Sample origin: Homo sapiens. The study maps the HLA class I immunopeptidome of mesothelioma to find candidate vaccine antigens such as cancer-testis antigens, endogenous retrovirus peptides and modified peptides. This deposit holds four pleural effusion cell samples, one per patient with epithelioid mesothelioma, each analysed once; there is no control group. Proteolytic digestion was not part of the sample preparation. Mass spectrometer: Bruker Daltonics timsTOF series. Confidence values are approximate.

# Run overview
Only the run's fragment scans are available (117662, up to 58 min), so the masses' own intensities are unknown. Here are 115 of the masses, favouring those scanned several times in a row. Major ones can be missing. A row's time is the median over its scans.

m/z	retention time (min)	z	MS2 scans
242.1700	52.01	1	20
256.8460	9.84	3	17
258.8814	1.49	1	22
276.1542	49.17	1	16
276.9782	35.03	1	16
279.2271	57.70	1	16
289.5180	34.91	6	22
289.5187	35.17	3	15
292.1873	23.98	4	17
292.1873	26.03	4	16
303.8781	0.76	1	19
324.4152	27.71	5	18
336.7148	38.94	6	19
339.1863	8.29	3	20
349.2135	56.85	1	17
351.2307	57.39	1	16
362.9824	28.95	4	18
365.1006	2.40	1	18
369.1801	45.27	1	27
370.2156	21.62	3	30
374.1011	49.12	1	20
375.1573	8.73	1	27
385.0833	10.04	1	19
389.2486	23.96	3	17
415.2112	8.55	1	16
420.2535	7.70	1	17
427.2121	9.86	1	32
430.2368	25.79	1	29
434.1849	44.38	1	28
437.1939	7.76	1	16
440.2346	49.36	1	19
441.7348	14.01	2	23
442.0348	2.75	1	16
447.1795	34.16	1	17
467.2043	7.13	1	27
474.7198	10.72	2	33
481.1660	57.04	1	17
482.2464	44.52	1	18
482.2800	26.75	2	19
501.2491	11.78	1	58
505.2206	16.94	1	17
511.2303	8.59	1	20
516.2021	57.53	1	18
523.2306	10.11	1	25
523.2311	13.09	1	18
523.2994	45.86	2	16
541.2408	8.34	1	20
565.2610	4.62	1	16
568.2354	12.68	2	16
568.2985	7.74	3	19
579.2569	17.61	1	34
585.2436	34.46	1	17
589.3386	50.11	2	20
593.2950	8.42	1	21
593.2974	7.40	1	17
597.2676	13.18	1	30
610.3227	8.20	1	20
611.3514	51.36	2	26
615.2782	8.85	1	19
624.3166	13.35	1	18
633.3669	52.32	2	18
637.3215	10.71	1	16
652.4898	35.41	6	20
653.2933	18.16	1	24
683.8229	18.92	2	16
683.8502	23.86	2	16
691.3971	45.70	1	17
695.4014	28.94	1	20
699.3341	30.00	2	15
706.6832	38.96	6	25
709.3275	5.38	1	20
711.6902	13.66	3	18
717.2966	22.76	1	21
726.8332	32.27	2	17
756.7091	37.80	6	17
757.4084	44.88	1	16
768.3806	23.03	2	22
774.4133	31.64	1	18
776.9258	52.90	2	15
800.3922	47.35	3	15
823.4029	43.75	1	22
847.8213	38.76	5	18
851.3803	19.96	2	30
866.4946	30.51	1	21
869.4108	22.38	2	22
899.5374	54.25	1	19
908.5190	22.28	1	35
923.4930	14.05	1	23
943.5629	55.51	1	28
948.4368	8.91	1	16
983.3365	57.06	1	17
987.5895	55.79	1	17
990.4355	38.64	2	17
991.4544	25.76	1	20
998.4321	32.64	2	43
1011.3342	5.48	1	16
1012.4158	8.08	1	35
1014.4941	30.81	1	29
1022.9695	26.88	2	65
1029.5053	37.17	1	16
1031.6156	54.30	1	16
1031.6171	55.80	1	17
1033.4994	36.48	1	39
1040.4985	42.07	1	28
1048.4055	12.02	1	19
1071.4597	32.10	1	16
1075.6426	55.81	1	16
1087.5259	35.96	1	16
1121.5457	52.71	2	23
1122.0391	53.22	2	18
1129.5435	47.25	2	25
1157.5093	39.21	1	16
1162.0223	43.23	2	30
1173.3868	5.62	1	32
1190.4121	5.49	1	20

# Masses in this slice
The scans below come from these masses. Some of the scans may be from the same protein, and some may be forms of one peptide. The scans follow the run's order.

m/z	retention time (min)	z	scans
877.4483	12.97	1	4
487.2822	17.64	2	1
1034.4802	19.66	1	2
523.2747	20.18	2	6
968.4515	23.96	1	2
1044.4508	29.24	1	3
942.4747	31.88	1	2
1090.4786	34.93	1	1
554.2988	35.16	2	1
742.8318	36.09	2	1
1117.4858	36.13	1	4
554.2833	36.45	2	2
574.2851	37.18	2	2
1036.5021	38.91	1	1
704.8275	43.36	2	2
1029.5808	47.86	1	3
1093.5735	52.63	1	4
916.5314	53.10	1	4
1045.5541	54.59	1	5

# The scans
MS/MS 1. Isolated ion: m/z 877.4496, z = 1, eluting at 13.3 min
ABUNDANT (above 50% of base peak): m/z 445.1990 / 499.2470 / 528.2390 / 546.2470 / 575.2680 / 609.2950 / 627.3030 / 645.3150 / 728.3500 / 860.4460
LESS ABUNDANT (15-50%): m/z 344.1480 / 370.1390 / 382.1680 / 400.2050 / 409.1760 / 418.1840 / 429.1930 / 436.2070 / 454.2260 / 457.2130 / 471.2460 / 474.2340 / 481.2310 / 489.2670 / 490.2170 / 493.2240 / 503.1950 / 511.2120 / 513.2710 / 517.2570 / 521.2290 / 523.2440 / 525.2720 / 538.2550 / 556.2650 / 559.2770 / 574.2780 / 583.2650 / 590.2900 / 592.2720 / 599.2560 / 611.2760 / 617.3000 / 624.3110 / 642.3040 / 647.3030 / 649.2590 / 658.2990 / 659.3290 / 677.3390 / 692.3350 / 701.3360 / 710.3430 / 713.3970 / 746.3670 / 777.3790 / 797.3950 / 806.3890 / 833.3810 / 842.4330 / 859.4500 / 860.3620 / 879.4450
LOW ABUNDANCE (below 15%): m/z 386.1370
Candidates, best first:
  VTTSQGATL (99%)
From: Cytoplasmic dynein 1 heavy chain 1 (DYNC1H1, Q14204)
Matched peaks:
344.1480: int SQGA
418.1840: int TTSQ
489.2670: y5
499.2470: b5-18
517.2570: b5
556.2650: b6-18
574.2780: b6
627.3030: b7-18
645.3150: b7
659.3290: y7-18
677.3390: y7
728.3500: b8-18
746.3670: b8
859.4500: precursor-18

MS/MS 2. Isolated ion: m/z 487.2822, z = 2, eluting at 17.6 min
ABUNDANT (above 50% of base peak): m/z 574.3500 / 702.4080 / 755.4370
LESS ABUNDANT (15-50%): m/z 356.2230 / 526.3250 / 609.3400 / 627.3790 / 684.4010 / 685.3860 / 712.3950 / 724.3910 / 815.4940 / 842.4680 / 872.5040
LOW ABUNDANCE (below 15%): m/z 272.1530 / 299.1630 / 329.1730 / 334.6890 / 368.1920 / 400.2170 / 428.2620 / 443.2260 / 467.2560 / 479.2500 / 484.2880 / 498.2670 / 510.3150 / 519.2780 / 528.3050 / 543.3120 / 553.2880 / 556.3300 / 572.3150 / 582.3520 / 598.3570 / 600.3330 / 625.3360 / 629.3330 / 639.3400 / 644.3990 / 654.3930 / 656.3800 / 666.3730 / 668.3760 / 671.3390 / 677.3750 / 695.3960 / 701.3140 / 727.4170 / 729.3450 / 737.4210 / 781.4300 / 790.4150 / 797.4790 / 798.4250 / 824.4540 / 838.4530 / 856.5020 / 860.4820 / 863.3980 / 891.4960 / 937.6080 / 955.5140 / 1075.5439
Candidates, best first:
  TGLQKVQSL (99%)
From: Caveolae-associated protein 3 (CAVIN3, Q969G5)
Matched peaks:
356.2230: int QKV
400.2170: b4
484.2880: int QKVQ
528.3050: b5
574.3500: y5
627.3790: b6
684.4010: y6-18
685.3860: y6-17
702.4080: y6
737.4210: b7-18
755.4370: b7
797.4790: y7-18
815.4940: y7
824.4540: b8-18
842.4680: b8
872.5040: y8

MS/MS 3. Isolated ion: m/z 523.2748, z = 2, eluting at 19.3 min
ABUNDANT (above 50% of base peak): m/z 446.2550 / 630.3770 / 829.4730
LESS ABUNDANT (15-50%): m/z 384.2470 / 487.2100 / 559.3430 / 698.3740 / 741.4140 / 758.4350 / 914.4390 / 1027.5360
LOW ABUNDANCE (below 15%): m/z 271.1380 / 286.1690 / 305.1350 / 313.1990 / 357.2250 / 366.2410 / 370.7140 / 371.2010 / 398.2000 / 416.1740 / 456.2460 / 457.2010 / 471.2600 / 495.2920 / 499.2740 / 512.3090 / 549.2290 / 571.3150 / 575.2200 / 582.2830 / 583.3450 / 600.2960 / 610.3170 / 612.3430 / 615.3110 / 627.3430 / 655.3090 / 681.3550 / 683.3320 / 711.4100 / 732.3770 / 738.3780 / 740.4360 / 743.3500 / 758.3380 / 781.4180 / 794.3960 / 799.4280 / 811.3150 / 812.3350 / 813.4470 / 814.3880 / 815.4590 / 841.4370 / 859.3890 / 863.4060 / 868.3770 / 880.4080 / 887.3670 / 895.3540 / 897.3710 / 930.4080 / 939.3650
Candidates, best first:
  SEAQAIKADL (99%)
From: Cytoplasmic dynein 1 heavy chain 1 (DYNC1H1, Q14204)
Matched peaks:
271.1380: int AQA
370.7140: y7-18^2
371.2010: y7-17^2
416.1740: b4
446.2550: y4
487.2100: b5
559.3430: y5
582.2830: b6-18
600.2960: b6
630.3770: y6
740.4360: y7-18
741.4140: y7-17
758.4350: y7
781.4180: b8-18
799.4280: b8
829.4730: y8
914.4390: b9

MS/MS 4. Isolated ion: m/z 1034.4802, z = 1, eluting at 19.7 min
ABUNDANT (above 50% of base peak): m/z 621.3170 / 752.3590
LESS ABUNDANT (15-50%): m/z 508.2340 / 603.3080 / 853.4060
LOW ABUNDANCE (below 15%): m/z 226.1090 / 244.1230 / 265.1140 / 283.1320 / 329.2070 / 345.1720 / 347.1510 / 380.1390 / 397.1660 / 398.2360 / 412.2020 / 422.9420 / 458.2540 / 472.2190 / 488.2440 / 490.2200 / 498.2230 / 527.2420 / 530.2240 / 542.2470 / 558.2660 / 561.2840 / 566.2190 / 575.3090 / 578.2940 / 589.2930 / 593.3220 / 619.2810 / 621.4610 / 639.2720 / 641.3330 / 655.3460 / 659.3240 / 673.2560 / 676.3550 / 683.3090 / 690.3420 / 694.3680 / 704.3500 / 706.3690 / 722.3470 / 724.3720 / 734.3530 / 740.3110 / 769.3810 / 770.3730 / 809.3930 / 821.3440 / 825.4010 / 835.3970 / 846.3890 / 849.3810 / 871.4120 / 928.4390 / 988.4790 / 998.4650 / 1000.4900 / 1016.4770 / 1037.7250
Candidates, best first:
  YTDKIMTY (99%)
From: Cytosolic purine 5'-nucleotidase (NT5C2, P49902)
Matched peaks:
244.1230: int DK
265.1140: b2
283.1320: y2
345.1720: int TDK
380.1390: b3
458.2540: int TDKI
488.2440: int DKIM
490.2200: b4-18
508.2340: b4
527.2420: y4
593.3220: a5
603.3080: b5-18
621.3170: b5
655.3460: y5
724.3720: a6
734.3530: b6-18
752.3590: b6
770.3730: y6
825.4010: a7
835.3970: b7-18
853.4060: b7
871.4120: y7
1016.4770: precursor-18

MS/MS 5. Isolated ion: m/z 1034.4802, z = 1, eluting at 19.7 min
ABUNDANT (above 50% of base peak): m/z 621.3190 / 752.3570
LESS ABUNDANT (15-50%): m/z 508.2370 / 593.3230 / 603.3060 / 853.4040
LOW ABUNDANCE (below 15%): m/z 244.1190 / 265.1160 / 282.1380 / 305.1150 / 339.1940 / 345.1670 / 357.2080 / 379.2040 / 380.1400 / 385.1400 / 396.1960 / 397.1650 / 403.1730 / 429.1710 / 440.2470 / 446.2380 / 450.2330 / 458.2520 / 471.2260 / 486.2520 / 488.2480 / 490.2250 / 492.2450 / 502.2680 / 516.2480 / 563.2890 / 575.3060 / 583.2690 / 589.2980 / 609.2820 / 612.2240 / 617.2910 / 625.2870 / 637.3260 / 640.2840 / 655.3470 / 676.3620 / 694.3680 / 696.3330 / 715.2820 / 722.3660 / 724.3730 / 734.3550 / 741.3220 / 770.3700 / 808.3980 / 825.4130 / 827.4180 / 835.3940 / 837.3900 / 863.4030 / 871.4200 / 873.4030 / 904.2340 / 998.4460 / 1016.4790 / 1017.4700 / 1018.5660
The same precursor as scan 4 and at about the same time. The peaks in common include scan 4's b3, b4, b5, b6, b7, y5, y6 and y7.
Candidates, best first:
  YTDKIMTY (99%)
From: Cytosolic purine 5'-nucleotidase (NT5C2, P49902)
Matched peaks:
265.1160: b2
357.2080: int DKI
380.1400: b3
458.2520: int TDKI
488.2480: int DKIM
490.2250: b4-18
508.2370: b4
593.3230: a5
603.3060: b5-18
621.3190: b5
637.3260: y5-18
655.3470: y5
724.3730: a6
734.3550: b6-18
752.3570: b6
770.3700: y6
825.4130: a7
835.3940: b7-18
853.4040: b7
871.4200: y7
1016.4790: precursor-18
1017.4700: precursor-18 iso1

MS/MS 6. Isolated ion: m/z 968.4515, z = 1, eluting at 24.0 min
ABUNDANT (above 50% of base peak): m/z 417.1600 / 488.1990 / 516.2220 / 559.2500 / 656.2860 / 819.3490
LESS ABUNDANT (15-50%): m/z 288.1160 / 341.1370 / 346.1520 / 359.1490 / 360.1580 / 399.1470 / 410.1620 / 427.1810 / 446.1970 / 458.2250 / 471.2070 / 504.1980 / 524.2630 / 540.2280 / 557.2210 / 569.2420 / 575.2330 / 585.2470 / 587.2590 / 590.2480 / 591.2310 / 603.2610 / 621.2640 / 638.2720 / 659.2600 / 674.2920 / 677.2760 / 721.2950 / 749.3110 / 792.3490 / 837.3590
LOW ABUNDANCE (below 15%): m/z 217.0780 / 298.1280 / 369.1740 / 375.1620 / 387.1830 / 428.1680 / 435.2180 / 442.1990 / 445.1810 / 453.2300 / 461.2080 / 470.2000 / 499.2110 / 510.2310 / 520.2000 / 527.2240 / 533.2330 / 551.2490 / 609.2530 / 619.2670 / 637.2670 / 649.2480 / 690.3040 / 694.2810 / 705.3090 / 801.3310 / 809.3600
Candidates, best first:
  VESEAASYL (75%)
  DLDTAASYL (25%)
The fragments do not clearly separate these candidates.
From: Proteasome activator complex subunit 3 (PSME3, P61289), if the peptide is right
Matched peaks (first sequence):
288.1160: int SEA
359.1490: int SEAA
417.1600: int ESEA
427.1810: b4-18
435.2180: y4-18
445.1810: b4
453.2300: y4
516.2220: b5
524.2630: y5
569.2420: b6-18
587.2590: b6
656.2860: b7-18
674.2920: b7
809.3600: a8
819.3490: b8-18
837.3590: b8

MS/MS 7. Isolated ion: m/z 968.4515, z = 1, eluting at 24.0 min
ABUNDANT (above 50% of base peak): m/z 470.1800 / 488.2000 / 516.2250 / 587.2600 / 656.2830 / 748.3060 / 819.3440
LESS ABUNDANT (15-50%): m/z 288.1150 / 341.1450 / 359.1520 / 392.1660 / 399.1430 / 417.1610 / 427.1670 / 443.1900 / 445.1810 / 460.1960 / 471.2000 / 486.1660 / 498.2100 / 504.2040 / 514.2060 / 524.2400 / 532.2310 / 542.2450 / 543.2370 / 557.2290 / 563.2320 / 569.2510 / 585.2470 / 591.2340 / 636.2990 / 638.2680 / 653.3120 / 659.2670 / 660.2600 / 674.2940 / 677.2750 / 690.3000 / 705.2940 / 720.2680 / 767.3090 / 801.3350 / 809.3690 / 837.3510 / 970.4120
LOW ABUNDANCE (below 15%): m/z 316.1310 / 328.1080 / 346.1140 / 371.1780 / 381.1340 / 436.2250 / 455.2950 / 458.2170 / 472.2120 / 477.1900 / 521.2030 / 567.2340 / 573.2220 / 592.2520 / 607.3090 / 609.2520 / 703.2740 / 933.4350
Candidates, best first:
  DLDTAASYL (75%)
  VESEAASYL (15%)
The fragments do not clearly separate these candidates.
Matched peaks (first sequence):
288.1150: int DTA
359.1520: int DTAA
445.1810: b4
498.2100: b5-18
516.2250: b5
569.2510: b6-18
587.2600: b6
607.3090: y6-18
656.2830: b7-18
674.2940: b7
809.3690: a8
819.3440: b8-18
837.3510: b8

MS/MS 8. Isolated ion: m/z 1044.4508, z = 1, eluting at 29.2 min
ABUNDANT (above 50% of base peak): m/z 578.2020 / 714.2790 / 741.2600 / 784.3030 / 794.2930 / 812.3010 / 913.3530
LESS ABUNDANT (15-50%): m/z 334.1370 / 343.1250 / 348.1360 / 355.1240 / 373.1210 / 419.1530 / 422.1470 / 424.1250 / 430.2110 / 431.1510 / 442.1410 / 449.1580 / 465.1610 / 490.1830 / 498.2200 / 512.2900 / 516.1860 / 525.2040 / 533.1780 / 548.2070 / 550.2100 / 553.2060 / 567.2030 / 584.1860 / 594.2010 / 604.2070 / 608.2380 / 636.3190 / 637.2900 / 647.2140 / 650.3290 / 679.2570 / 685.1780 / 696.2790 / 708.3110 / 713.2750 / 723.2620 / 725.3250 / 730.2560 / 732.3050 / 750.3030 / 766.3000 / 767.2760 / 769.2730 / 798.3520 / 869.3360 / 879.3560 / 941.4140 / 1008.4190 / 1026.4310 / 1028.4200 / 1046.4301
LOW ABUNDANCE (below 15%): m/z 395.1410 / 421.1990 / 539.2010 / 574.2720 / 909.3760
Candidates, best first:
  FEGDEYATL (95%)
From: Cytoplasmic dynein 1 heavy chain 1 (DYNC1H1, Q14204)
Matched peaks:
334.1370: b3
431.1510: b4-18
449.1580: b4
465.1610: int GDEY
550.2100: a5
578.2020: b5
713.2750: a6
723.2620: b6-18
741.2600: b6
750.3030: y7-18
784.3030: a7
794.2930: b7-18
812.3010: b7
879.3560: y8-18
913.3530: b8
1026.4310: precursor-18

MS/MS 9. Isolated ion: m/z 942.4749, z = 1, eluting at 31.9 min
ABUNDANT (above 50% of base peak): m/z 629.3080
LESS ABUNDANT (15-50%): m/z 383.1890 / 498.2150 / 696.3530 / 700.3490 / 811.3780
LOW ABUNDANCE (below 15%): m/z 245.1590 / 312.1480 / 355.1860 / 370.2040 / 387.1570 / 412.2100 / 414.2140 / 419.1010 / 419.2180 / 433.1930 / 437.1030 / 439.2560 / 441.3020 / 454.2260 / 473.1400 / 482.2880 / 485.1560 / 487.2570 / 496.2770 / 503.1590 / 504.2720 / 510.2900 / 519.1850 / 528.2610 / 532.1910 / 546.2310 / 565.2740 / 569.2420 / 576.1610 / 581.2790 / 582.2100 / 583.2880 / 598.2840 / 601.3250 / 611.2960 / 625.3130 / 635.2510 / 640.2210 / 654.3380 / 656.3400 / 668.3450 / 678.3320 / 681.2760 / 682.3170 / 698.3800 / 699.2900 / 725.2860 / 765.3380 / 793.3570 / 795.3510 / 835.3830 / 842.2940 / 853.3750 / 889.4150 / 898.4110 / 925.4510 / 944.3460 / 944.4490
Candidates, best first:
  IEAPVDADL (99%)
From: Amidophosphoribosyltransferase (PPAT, Q06203)
Matched peaks:
383.1890: int APVD
433.1930: y4
482.2880: a5
498.2150: int PVDAD
510.2900: b5
611.2960: y6-18
625.3130: b6
629.3080: y6
696.3530: b7
700.3490: y7
811.3780: b8
925.4510: precursor-17

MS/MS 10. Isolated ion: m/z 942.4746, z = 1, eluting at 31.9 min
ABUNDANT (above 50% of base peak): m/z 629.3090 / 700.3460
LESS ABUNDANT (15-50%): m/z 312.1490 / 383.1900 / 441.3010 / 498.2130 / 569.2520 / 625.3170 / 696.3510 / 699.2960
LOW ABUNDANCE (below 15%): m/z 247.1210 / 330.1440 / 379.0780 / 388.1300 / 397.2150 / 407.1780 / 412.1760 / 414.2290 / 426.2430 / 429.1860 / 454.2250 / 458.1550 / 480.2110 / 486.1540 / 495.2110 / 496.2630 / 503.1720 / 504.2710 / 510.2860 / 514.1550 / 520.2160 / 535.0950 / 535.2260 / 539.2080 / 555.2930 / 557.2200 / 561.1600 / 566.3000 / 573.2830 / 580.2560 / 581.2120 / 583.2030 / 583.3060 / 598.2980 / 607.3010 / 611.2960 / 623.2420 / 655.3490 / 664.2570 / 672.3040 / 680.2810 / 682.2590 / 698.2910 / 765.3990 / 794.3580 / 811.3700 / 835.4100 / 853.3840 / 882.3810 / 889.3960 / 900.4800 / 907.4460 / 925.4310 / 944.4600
The same precursor as scan 9 and at about the same time. Recurring here: that scan's b5, b6, b7, b8, y6 and y7.
Candidates, best first:
  IEAPVDADL (99%)
From: Amidophosphoribosyltransferase (PPAT, Q06203)
Matched peaks:
247.1210: y2
312.1490: int PVD
383.1900: int APVD
498.2130: int PVDAD
510.2860: b5
607.3010: b6-18
611.2960: y6-18
625.3170: b6
629.3090: y6
696.3510: b7
700.3460: y7
811.3700: b8
925.4310: precursor-17

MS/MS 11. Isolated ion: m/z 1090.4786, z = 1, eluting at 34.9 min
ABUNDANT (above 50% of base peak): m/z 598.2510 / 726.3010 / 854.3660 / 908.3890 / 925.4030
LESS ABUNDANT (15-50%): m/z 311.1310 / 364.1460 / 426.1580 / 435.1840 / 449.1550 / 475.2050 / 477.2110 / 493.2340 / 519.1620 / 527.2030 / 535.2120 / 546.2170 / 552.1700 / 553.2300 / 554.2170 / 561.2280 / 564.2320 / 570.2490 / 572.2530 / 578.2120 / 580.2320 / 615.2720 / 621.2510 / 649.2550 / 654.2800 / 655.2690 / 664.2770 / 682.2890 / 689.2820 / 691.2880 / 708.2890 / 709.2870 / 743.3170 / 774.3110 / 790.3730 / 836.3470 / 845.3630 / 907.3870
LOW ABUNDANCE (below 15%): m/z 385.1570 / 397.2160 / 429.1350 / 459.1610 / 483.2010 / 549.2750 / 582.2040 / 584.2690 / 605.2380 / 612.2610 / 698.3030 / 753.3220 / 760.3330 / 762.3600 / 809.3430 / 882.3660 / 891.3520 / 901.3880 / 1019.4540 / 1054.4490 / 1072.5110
Candidates, best first:
  ATFDYQQAF (99%)
From: RNA-binding protein 14 (RBM14, Q96PK6)
Matched peaks:
364.1460: int TFD
426.1580: int FDY
435.1840: b4
493.2340: y4
535.2120: int DYQQ
554.2170: int FDYQ
570.2490: a5
580.2320: b5-18
598.2510: b5
698.3030: a6
708.2890: b6-18
709.2870: b6-17
726.3010: b6
753.3220: y6-18
836.3470: b7-18
854.3660: b7
901.3880: y7-17
907.3870: b8-18
908.3890: b8-17
925.4030: b8
1019.4540: y8

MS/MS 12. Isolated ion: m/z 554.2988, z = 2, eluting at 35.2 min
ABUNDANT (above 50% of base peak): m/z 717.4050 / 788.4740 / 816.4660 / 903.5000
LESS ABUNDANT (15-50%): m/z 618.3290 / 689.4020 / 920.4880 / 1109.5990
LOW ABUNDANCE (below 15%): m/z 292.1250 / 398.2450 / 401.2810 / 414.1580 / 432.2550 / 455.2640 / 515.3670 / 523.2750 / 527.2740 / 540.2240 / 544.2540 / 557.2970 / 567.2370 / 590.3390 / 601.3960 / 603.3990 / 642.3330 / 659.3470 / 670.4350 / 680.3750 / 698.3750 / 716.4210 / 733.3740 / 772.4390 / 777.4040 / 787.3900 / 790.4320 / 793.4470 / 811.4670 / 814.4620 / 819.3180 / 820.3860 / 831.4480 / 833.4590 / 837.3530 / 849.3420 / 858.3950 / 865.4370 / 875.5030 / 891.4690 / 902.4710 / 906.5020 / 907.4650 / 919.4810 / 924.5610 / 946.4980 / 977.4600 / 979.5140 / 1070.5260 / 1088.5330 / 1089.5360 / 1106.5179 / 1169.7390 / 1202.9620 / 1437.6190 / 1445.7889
Candidates, best first:
  RIQGYVVSW (99%)
From: Granulocyte colony-stimulating factor receptor (CSF3R, Q99062)
Matched peaks:
292.1250: y2
398.2450: b3
455.2640: b4
590.3390: a5
618.3290: b5
689.4020: a6
717.4050: b6
788.4740: a7
816.4660: b7
820.3860: y7-18
875.5030: a8
903.5000: b8
Likely co-fragmented peptide: GESDDSILRL [z=2] - y3 401.2810, y5 601.3960, y6 716.4210, y7 831.4480

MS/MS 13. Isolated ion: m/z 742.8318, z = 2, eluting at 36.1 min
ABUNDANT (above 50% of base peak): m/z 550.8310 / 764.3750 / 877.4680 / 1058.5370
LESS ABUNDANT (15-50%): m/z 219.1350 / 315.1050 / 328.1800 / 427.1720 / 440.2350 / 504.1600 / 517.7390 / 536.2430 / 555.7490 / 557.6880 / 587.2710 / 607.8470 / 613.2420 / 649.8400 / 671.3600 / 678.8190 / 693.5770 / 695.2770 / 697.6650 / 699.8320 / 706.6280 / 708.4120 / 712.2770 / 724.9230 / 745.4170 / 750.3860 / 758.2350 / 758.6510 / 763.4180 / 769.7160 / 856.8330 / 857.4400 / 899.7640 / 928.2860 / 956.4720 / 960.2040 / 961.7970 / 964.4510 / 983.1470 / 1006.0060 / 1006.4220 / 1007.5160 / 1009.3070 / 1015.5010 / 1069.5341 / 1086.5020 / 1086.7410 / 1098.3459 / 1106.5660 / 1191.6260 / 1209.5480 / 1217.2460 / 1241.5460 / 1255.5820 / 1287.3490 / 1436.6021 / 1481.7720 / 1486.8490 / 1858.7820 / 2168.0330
Candidates, best first: not identified

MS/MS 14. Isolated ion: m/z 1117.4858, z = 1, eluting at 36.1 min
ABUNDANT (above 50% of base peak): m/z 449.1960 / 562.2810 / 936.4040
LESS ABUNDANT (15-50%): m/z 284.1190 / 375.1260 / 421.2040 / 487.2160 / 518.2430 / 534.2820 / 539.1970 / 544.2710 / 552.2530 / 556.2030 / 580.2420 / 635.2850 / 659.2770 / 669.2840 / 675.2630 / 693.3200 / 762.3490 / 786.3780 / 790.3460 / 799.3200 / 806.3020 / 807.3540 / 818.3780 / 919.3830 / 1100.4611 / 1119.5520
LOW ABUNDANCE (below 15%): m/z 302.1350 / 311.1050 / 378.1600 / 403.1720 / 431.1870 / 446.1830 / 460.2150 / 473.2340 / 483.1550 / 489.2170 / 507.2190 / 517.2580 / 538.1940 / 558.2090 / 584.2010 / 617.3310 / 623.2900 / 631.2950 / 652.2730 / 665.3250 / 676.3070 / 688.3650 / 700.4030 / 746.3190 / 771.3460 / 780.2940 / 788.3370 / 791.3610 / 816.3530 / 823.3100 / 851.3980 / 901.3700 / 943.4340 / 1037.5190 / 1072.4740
Candidates, best first:
  ATEFIMNEY (99%)
From: Cytoplasmic dynein 1 heavy chain 1 (DYNC1H1, Q14204)
Matched peaks:
302.1350: b3
375.1260: int MNE
378.1600: int TEF
421.2040: a4
431.1870: b4-18
449.1960: b4
534.2820: a5
538.1940: y4-18
544.2710: b5-18
556.2030: y4
562.2810: b5
665.3250: a6
669.2840: y5
693.3200: b6
790.3460: b7-17
791.3610: b7-17 iso1
799.3200: y6-17
807.3540: b7
816.3530: y6
919.3830: b8-17
936.4040: b8
1100.4611: precursor-17

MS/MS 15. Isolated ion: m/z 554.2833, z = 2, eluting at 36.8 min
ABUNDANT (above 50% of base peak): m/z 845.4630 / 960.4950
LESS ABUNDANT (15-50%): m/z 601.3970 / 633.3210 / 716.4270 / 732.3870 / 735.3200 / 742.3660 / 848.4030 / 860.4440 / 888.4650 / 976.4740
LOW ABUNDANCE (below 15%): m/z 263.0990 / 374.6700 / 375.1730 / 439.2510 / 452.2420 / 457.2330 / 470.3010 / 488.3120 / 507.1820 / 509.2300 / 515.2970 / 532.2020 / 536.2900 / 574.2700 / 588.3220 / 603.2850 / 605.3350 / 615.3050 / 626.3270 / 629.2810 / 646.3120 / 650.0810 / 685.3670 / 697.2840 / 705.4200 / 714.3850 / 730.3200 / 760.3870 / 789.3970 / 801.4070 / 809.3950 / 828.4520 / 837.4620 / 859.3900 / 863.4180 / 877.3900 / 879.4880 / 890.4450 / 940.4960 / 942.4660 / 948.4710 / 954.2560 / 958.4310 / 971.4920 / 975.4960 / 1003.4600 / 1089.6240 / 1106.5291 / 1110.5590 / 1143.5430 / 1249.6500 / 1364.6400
Candidates, best first:
  FDEDLRTVL (99%)
From: Cytoplasmic dynein 1 heavy chain 1 (DYNC1H1, Q14204)
Matched peaks:
263.0990: b2
470.3010: y4-18
488.3120: y4
507.1820: b4
601.3970: y5
716.4270: y6
828.4520: y7-17
845.4630: y7
859.3900: b7-18
877.3900: b7
942.4660: y8-18
948.4710: a8
958.4310: b8-18
960.4950: y8
976.4740: b8

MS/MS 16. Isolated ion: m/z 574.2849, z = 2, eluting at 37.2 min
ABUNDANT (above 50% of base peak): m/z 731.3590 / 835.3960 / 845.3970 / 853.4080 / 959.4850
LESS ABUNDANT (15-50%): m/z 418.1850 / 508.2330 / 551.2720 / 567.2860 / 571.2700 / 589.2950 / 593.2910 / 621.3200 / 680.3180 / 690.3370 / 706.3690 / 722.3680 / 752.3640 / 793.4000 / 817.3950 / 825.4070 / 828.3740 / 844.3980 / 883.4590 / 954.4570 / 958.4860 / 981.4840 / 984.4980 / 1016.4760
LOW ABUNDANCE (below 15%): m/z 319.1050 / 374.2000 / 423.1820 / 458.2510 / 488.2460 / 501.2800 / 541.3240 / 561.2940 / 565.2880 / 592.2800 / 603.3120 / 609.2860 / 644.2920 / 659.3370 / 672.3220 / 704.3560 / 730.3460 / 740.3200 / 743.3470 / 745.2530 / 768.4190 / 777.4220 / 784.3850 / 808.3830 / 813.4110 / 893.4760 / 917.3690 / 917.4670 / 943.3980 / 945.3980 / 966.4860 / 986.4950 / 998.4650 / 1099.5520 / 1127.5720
Relative to scan 4, the neutral mass is about 113.08 Da heavier. Recurring here: that scan's b4, b5, b6 and b7. Moved by the same mass: scan 4's y5 to 768.4190 (y6 here), y6 to 883.4590 (y7 here), y7 to 984.4980 (y8 here).
Candidates, best first:
  YTDKIMTYL (99%)
From: Cytosolic purine 5'-nucleotidase (NT5C2, P49902)
Matched peaks:
458.2510: int TDKI
488.2460: int DKIM
508.2330: b4
565.2880: precursor-18^2
603.3120: b5-18
621.3200: b5
752.3640: b6
768.4190: y6
825.4070: a7
835.3960: b7-18
853.4080: b7
883.4590: y7
966.4860: y8-18
984.4980: y8
998.4650: b8-18
1016.4760: b8

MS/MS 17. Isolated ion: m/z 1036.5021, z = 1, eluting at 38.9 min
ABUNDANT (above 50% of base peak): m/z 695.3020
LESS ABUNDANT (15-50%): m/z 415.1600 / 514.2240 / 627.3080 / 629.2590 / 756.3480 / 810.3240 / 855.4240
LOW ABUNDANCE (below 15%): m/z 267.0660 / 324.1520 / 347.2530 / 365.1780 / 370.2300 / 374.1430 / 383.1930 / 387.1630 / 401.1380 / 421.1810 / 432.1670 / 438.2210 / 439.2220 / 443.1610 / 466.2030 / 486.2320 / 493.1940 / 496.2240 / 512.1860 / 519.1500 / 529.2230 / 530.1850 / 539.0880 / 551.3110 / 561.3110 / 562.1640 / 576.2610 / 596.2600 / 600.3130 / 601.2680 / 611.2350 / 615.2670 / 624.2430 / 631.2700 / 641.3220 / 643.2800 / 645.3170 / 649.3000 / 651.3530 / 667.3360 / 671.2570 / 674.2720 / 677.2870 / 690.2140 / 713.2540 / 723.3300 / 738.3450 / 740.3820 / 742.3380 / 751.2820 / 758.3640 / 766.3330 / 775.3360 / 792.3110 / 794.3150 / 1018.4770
Candidates, best first:
  LLDPGMEVY (99%)
From: Polypeptide N-acetylgalactosaminyltransferase 9 (GALNT9, Q9HCQ5)
Matched peaks:
383.1930: int LDPG
401.1380: int DPGM
415.1600: int PGME
514.2240: int PGMEV
627.3080: b6
677.2870: y6-18
695.3020: y6
738.3450: b7-18
756.3480: b7
792.3110: y7-18
810.3240: y7
855.4240: b8
1018.4770: precursor-18

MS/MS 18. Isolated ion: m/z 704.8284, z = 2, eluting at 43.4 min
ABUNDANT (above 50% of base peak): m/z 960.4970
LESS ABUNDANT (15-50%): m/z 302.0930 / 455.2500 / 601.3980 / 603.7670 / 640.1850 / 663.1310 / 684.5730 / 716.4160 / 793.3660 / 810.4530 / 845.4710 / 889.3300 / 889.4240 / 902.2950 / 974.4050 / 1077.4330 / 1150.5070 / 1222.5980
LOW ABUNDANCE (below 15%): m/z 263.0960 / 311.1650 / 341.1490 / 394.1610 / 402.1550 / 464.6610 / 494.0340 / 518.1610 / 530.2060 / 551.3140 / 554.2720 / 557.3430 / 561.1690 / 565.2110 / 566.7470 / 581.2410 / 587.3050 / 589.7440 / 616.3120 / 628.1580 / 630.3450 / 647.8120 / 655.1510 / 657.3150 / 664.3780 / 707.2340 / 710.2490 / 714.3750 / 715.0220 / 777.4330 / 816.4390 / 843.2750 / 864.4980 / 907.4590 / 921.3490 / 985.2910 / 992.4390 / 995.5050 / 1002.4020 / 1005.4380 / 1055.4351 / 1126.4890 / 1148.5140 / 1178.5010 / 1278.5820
Relative to scan 15, this peptide measures about 301.09 Da heavier. Shared peaks include that scan's y5, y6, y7 and y8. Shifted by that mass: that scan's b7 to 1178.5010 (b10 here).
Candidates, best first:
  GEDFDEDLRTVL (99%)
From: Cytoplasmic dynein 1 heavy chain 1 (DYNC1H1, Q14204)
Matched peaks:
302.0930: b3
530.2060: b9-18^2
554.2720: y9^2
581.2410: b10-17^2
589.7440: b10^2
601.3980: y5
716.4160: y6
845.4710: y7
921.3490: b8
960.4970: y8
1077.4330: b9
1150.5070: a10
1178.5010: b10
1222.5980: y10

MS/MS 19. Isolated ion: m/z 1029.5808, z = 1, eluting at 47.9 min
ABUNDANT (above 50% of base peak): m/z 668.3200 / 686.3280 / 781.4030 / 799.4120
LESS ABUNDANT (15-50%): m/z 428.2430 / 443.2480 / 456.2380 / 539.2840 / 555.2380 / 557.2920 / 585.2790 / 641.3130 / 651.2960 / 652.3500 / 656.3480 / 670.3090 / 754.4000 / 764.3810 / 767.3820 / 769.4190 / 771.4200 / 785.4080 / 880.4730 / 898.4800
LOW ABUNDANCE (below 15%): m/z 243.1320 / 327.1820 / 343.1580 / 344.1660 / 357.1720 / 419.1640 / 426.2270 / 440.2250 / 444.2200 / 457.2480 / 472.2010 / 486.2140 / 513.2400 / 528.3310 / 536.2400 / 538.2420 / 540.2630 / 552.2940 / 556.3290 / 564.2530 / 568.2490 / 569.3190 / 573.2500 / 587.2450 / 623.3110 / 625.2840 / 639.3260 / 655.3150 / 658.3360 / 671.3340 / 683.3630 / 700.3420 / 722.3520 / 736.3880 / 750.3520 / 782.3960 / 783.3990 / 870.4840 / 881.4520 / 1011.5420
Candidates, best first:
  IENVETLVL (99%)
From: Kinesin-like protein KIF20A (KIF20A, O95235)
Matched peaks:
243.1320: b2
343.1580: int ENV
357.1720: b3
428.2430: a4
443.2480: int VETL
456.2380: b4
457.2480: b4 iso1
472.2010: int ENVE
556.3290: y5-18
557.2920: a5
568.2490: b5-17
585.2790: b5
658.3360: a6
668.3200: b6-18
686.3280: b6
771.4200: a7
781.4030: b7-18
782.3960: b7-17
799.4120: b7
870.4840: a8
880.4730: b8-18
881.4520: b8-17
898.4800: b8

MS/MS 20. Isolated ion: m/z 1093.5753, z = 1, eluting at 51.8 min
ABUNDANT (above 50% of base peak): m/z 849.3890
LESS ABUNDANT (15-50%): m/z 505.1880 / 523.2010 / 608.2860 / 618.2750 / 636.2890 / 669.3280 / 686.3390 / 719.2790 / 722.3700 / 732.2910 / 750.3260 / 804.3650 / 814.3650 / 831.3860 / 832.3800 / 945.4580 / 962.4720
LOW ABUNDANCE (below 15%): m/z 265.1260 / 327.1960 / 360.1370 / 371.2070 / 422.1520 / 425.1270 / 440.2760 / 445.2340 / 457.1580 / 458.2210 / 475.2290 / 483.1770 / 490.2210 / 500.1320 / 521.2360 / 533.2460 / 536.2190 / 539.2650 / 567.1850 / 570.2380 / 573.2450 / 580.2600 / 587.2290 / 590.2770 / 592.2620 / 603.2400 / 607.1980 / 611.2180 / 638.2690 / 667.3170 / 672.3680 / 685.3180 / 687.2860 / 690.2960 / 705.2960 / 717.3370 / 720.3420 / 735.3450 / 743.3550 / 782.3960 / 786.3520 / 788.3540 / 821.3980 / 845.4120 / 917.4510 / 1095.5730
Candidates, best first:
  YEETLNVLL (99%)
From: BTB/POZ domain-containing adapter for CUL3-mediated RhoA degradation protein 2 (TNFAIP1, Q13829)
Matched peaks:
327.1960: int LNV
360.1370: int EET
422.1520: b3
458.2210: int ETLN
505.1880: b4-18
523.2010: b4
608.2860: a5
618.2750: b5-18
636.2890: b5
750.3260: b6
821.3980: a7
831.3860: b7-18
832.3800: b7-17
849.3890: b7
945.4580: b8-17
962.4720: b8

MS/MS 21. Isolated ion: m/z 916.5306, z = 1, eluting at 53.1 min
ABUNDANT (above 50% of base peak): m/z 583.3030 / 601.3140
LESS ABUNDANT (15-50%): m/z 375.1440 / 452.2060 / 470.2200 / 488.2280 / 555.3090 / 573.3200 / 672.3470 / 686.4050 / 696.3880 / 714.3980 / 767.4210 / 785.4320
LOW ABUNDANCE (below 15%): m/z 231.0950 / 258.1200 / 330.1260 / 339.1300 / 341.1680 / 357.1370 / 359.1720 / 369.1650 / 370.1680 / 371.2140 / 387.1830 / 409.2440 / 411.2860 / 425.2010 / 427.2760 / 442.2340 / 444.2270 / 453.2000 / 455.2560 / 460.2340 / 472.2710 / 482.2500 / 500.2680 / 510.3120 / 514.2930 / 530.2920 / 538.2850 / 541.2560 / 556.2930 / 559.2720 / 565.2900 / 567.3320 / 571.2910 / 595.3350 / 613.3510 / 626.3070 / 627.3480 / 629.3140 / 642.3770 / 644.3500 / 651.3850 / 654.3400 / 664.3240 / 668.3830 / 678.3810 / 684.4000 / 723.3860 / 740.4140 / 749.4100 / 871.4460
Candidates, best first:
  TEGSLIIAL (99%)
From: Protein turtle homolog A (IGSF9, Q9P2J2)
Matched peaks:
231.0950: b2
357.1370: b4-18
375.1440: b4
387.1830: int EGSL
411.2860: y4-18
460.2340: a5
470.2200: b5-18
488.2280: b5
573.3200: a6
583.3030: b6-18
601.3140: b6
686.4050: a7
696.3880: b7-18
714.3980: b7
767.4210: b8-18
785.4320: b8

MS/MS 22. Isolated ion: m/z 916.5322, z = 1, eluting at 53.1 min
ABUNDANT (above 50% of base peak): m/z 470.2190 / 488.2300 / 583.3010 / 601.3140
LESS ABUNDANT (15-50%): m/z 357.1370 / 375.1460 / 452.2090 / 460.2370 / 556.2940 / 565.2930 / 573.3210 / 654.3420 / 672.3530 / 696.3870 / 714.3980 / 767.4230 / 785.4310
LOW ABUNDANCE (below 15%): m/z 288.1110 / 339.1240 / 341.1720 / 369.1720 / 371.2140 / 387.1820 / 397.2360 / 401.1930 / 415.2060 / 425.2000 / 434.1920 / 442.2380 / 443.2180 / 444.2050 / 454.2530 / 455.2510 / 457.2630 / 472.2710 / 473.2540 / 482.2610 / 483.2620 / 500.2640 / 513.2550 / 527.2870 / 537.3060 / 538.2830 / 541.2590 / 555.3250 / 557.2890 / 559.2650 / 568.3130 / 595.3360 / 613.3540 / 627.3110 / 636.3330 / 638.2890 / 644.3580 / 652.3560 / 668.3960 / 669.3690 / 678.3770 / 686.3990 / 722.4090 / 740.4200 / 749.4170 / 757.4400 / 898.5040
The same precursor as scan 21 and at about the same time. Shared peaks include that scan's b4, b5, b6, b7 and b8.
Candidates, best first:
  TEGSLIIAL (98%)
From: Protein turtle homolog A (IGSF9, Q9P2J2)
Matched peaks:
288.1110: b3
357.1370: b4-18
375.1460: b4
387.1820: int EGSL
460.2370: a5
470.2190: b5-18
488.2300: b5
573.3210: a6
583.3010: b6-18
601.3140: b6
686.3990: a7
696.3870: b7-18
714.3980: b7
757.4400: a8
767.4230: b8-18
785.4310: b8
898.5040: precursor-18

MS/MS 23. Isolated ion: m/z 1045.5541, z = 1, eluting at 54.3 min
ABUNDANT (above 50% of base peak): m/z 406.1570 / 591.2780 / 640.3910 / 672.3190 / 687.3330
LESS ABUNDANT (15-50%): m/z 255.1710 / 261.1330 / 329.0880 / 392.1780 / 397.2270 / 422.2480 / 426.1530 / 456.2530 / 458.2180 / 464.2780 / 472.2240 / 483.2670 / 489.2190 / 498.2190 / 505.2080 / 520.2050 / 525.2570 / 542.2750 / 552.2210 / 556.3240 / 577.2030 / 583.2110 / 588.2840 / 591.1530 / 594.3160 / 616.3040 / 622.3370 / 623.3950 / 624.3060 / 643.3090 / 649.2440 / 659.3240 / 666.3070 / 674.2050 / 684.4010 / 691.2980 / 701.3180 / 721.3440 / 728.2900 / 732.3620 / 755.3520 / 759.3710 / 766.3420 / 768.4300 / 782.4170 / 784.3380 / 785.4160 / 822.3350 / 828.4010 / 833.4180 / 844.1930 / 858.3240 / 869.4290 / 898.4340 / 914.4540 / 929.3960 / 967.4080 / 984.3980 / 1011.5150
Candidates, best first:
  FEEPLANLL (99%)
From: GON-4-like protein (GON4L, Q3T8J9)
Matched peaks:
406.1570: b3
616.3040: b5
640.3910: y6
687.3330: b6
784.3380: b7-17
914.4540: b8

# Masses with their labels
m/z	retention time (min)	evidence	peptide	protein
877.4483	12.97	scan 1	VTTSQGATL	DYNC1H1
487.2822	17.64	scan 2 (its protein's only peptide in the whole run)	TGLQKVQSL	CAVIN3 (rests on one peptide)
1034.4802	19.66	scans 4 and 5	YTDKIMTY	NT5C2
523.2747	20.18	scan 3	SEAQAIKADL	DYNC1H1
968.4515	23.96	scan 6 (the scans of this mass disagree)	VESEAASYL (uncertain)	PSME3, if the peptide is right
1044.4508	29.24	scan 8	FEGDEYATL	DYNC1H1
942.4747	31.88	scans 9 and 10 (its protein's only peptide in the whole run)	IEAPVDADL	PPAT (rests on one peptide)
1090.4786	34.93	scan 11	ATFDYQQAF	RBM14
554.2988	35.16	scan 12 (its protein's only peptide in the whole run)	RIQGYVVSW	CSF3R (rests on one peptide)
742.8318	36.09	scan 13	unknown	-
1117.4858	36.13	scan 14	ATEFIMNEY	DYNC1H1
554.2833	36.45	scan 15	FDEDLRTVL	DYNC1H1
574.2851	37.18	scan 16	YTDKIMTYL	NT5C2
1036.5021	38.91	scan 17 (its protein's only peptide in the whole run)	LLDPGMEVY	GALNT9 (rests on one peptide)
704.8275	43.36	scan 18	GEDFDEDLRTVL	DYNC1H1
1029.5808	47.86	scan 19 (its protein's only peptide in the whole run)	IENVETLVL	KIF20A (rests on one peptide)
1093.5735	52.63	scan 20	YEETLNVLL	TNFAIP1
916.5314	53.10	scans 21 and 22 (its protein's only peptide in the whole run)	TEGSLIIAL	IGSF9 (rests on one peptide)
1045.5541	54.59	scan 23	FEEPLANLL	GON4L

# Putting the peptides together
- Scans 1, 3, 8, 14, 15 and 18: 6 peptides of Cytoplasmic dynein 1 heavy chain 1 (DYNC1H1, Q14204). These scans cover residues 2969-2980, 3021-3029, 3456-3465, 3596-3604 and 4545-4553 of its 4646 residues.
- Scans 4, 5 and 16: 2 peptides of Cytosolic purine 5'-nucleotidase (NT5C2, P49902). These scans cover residues 255-263 of its 561 residues.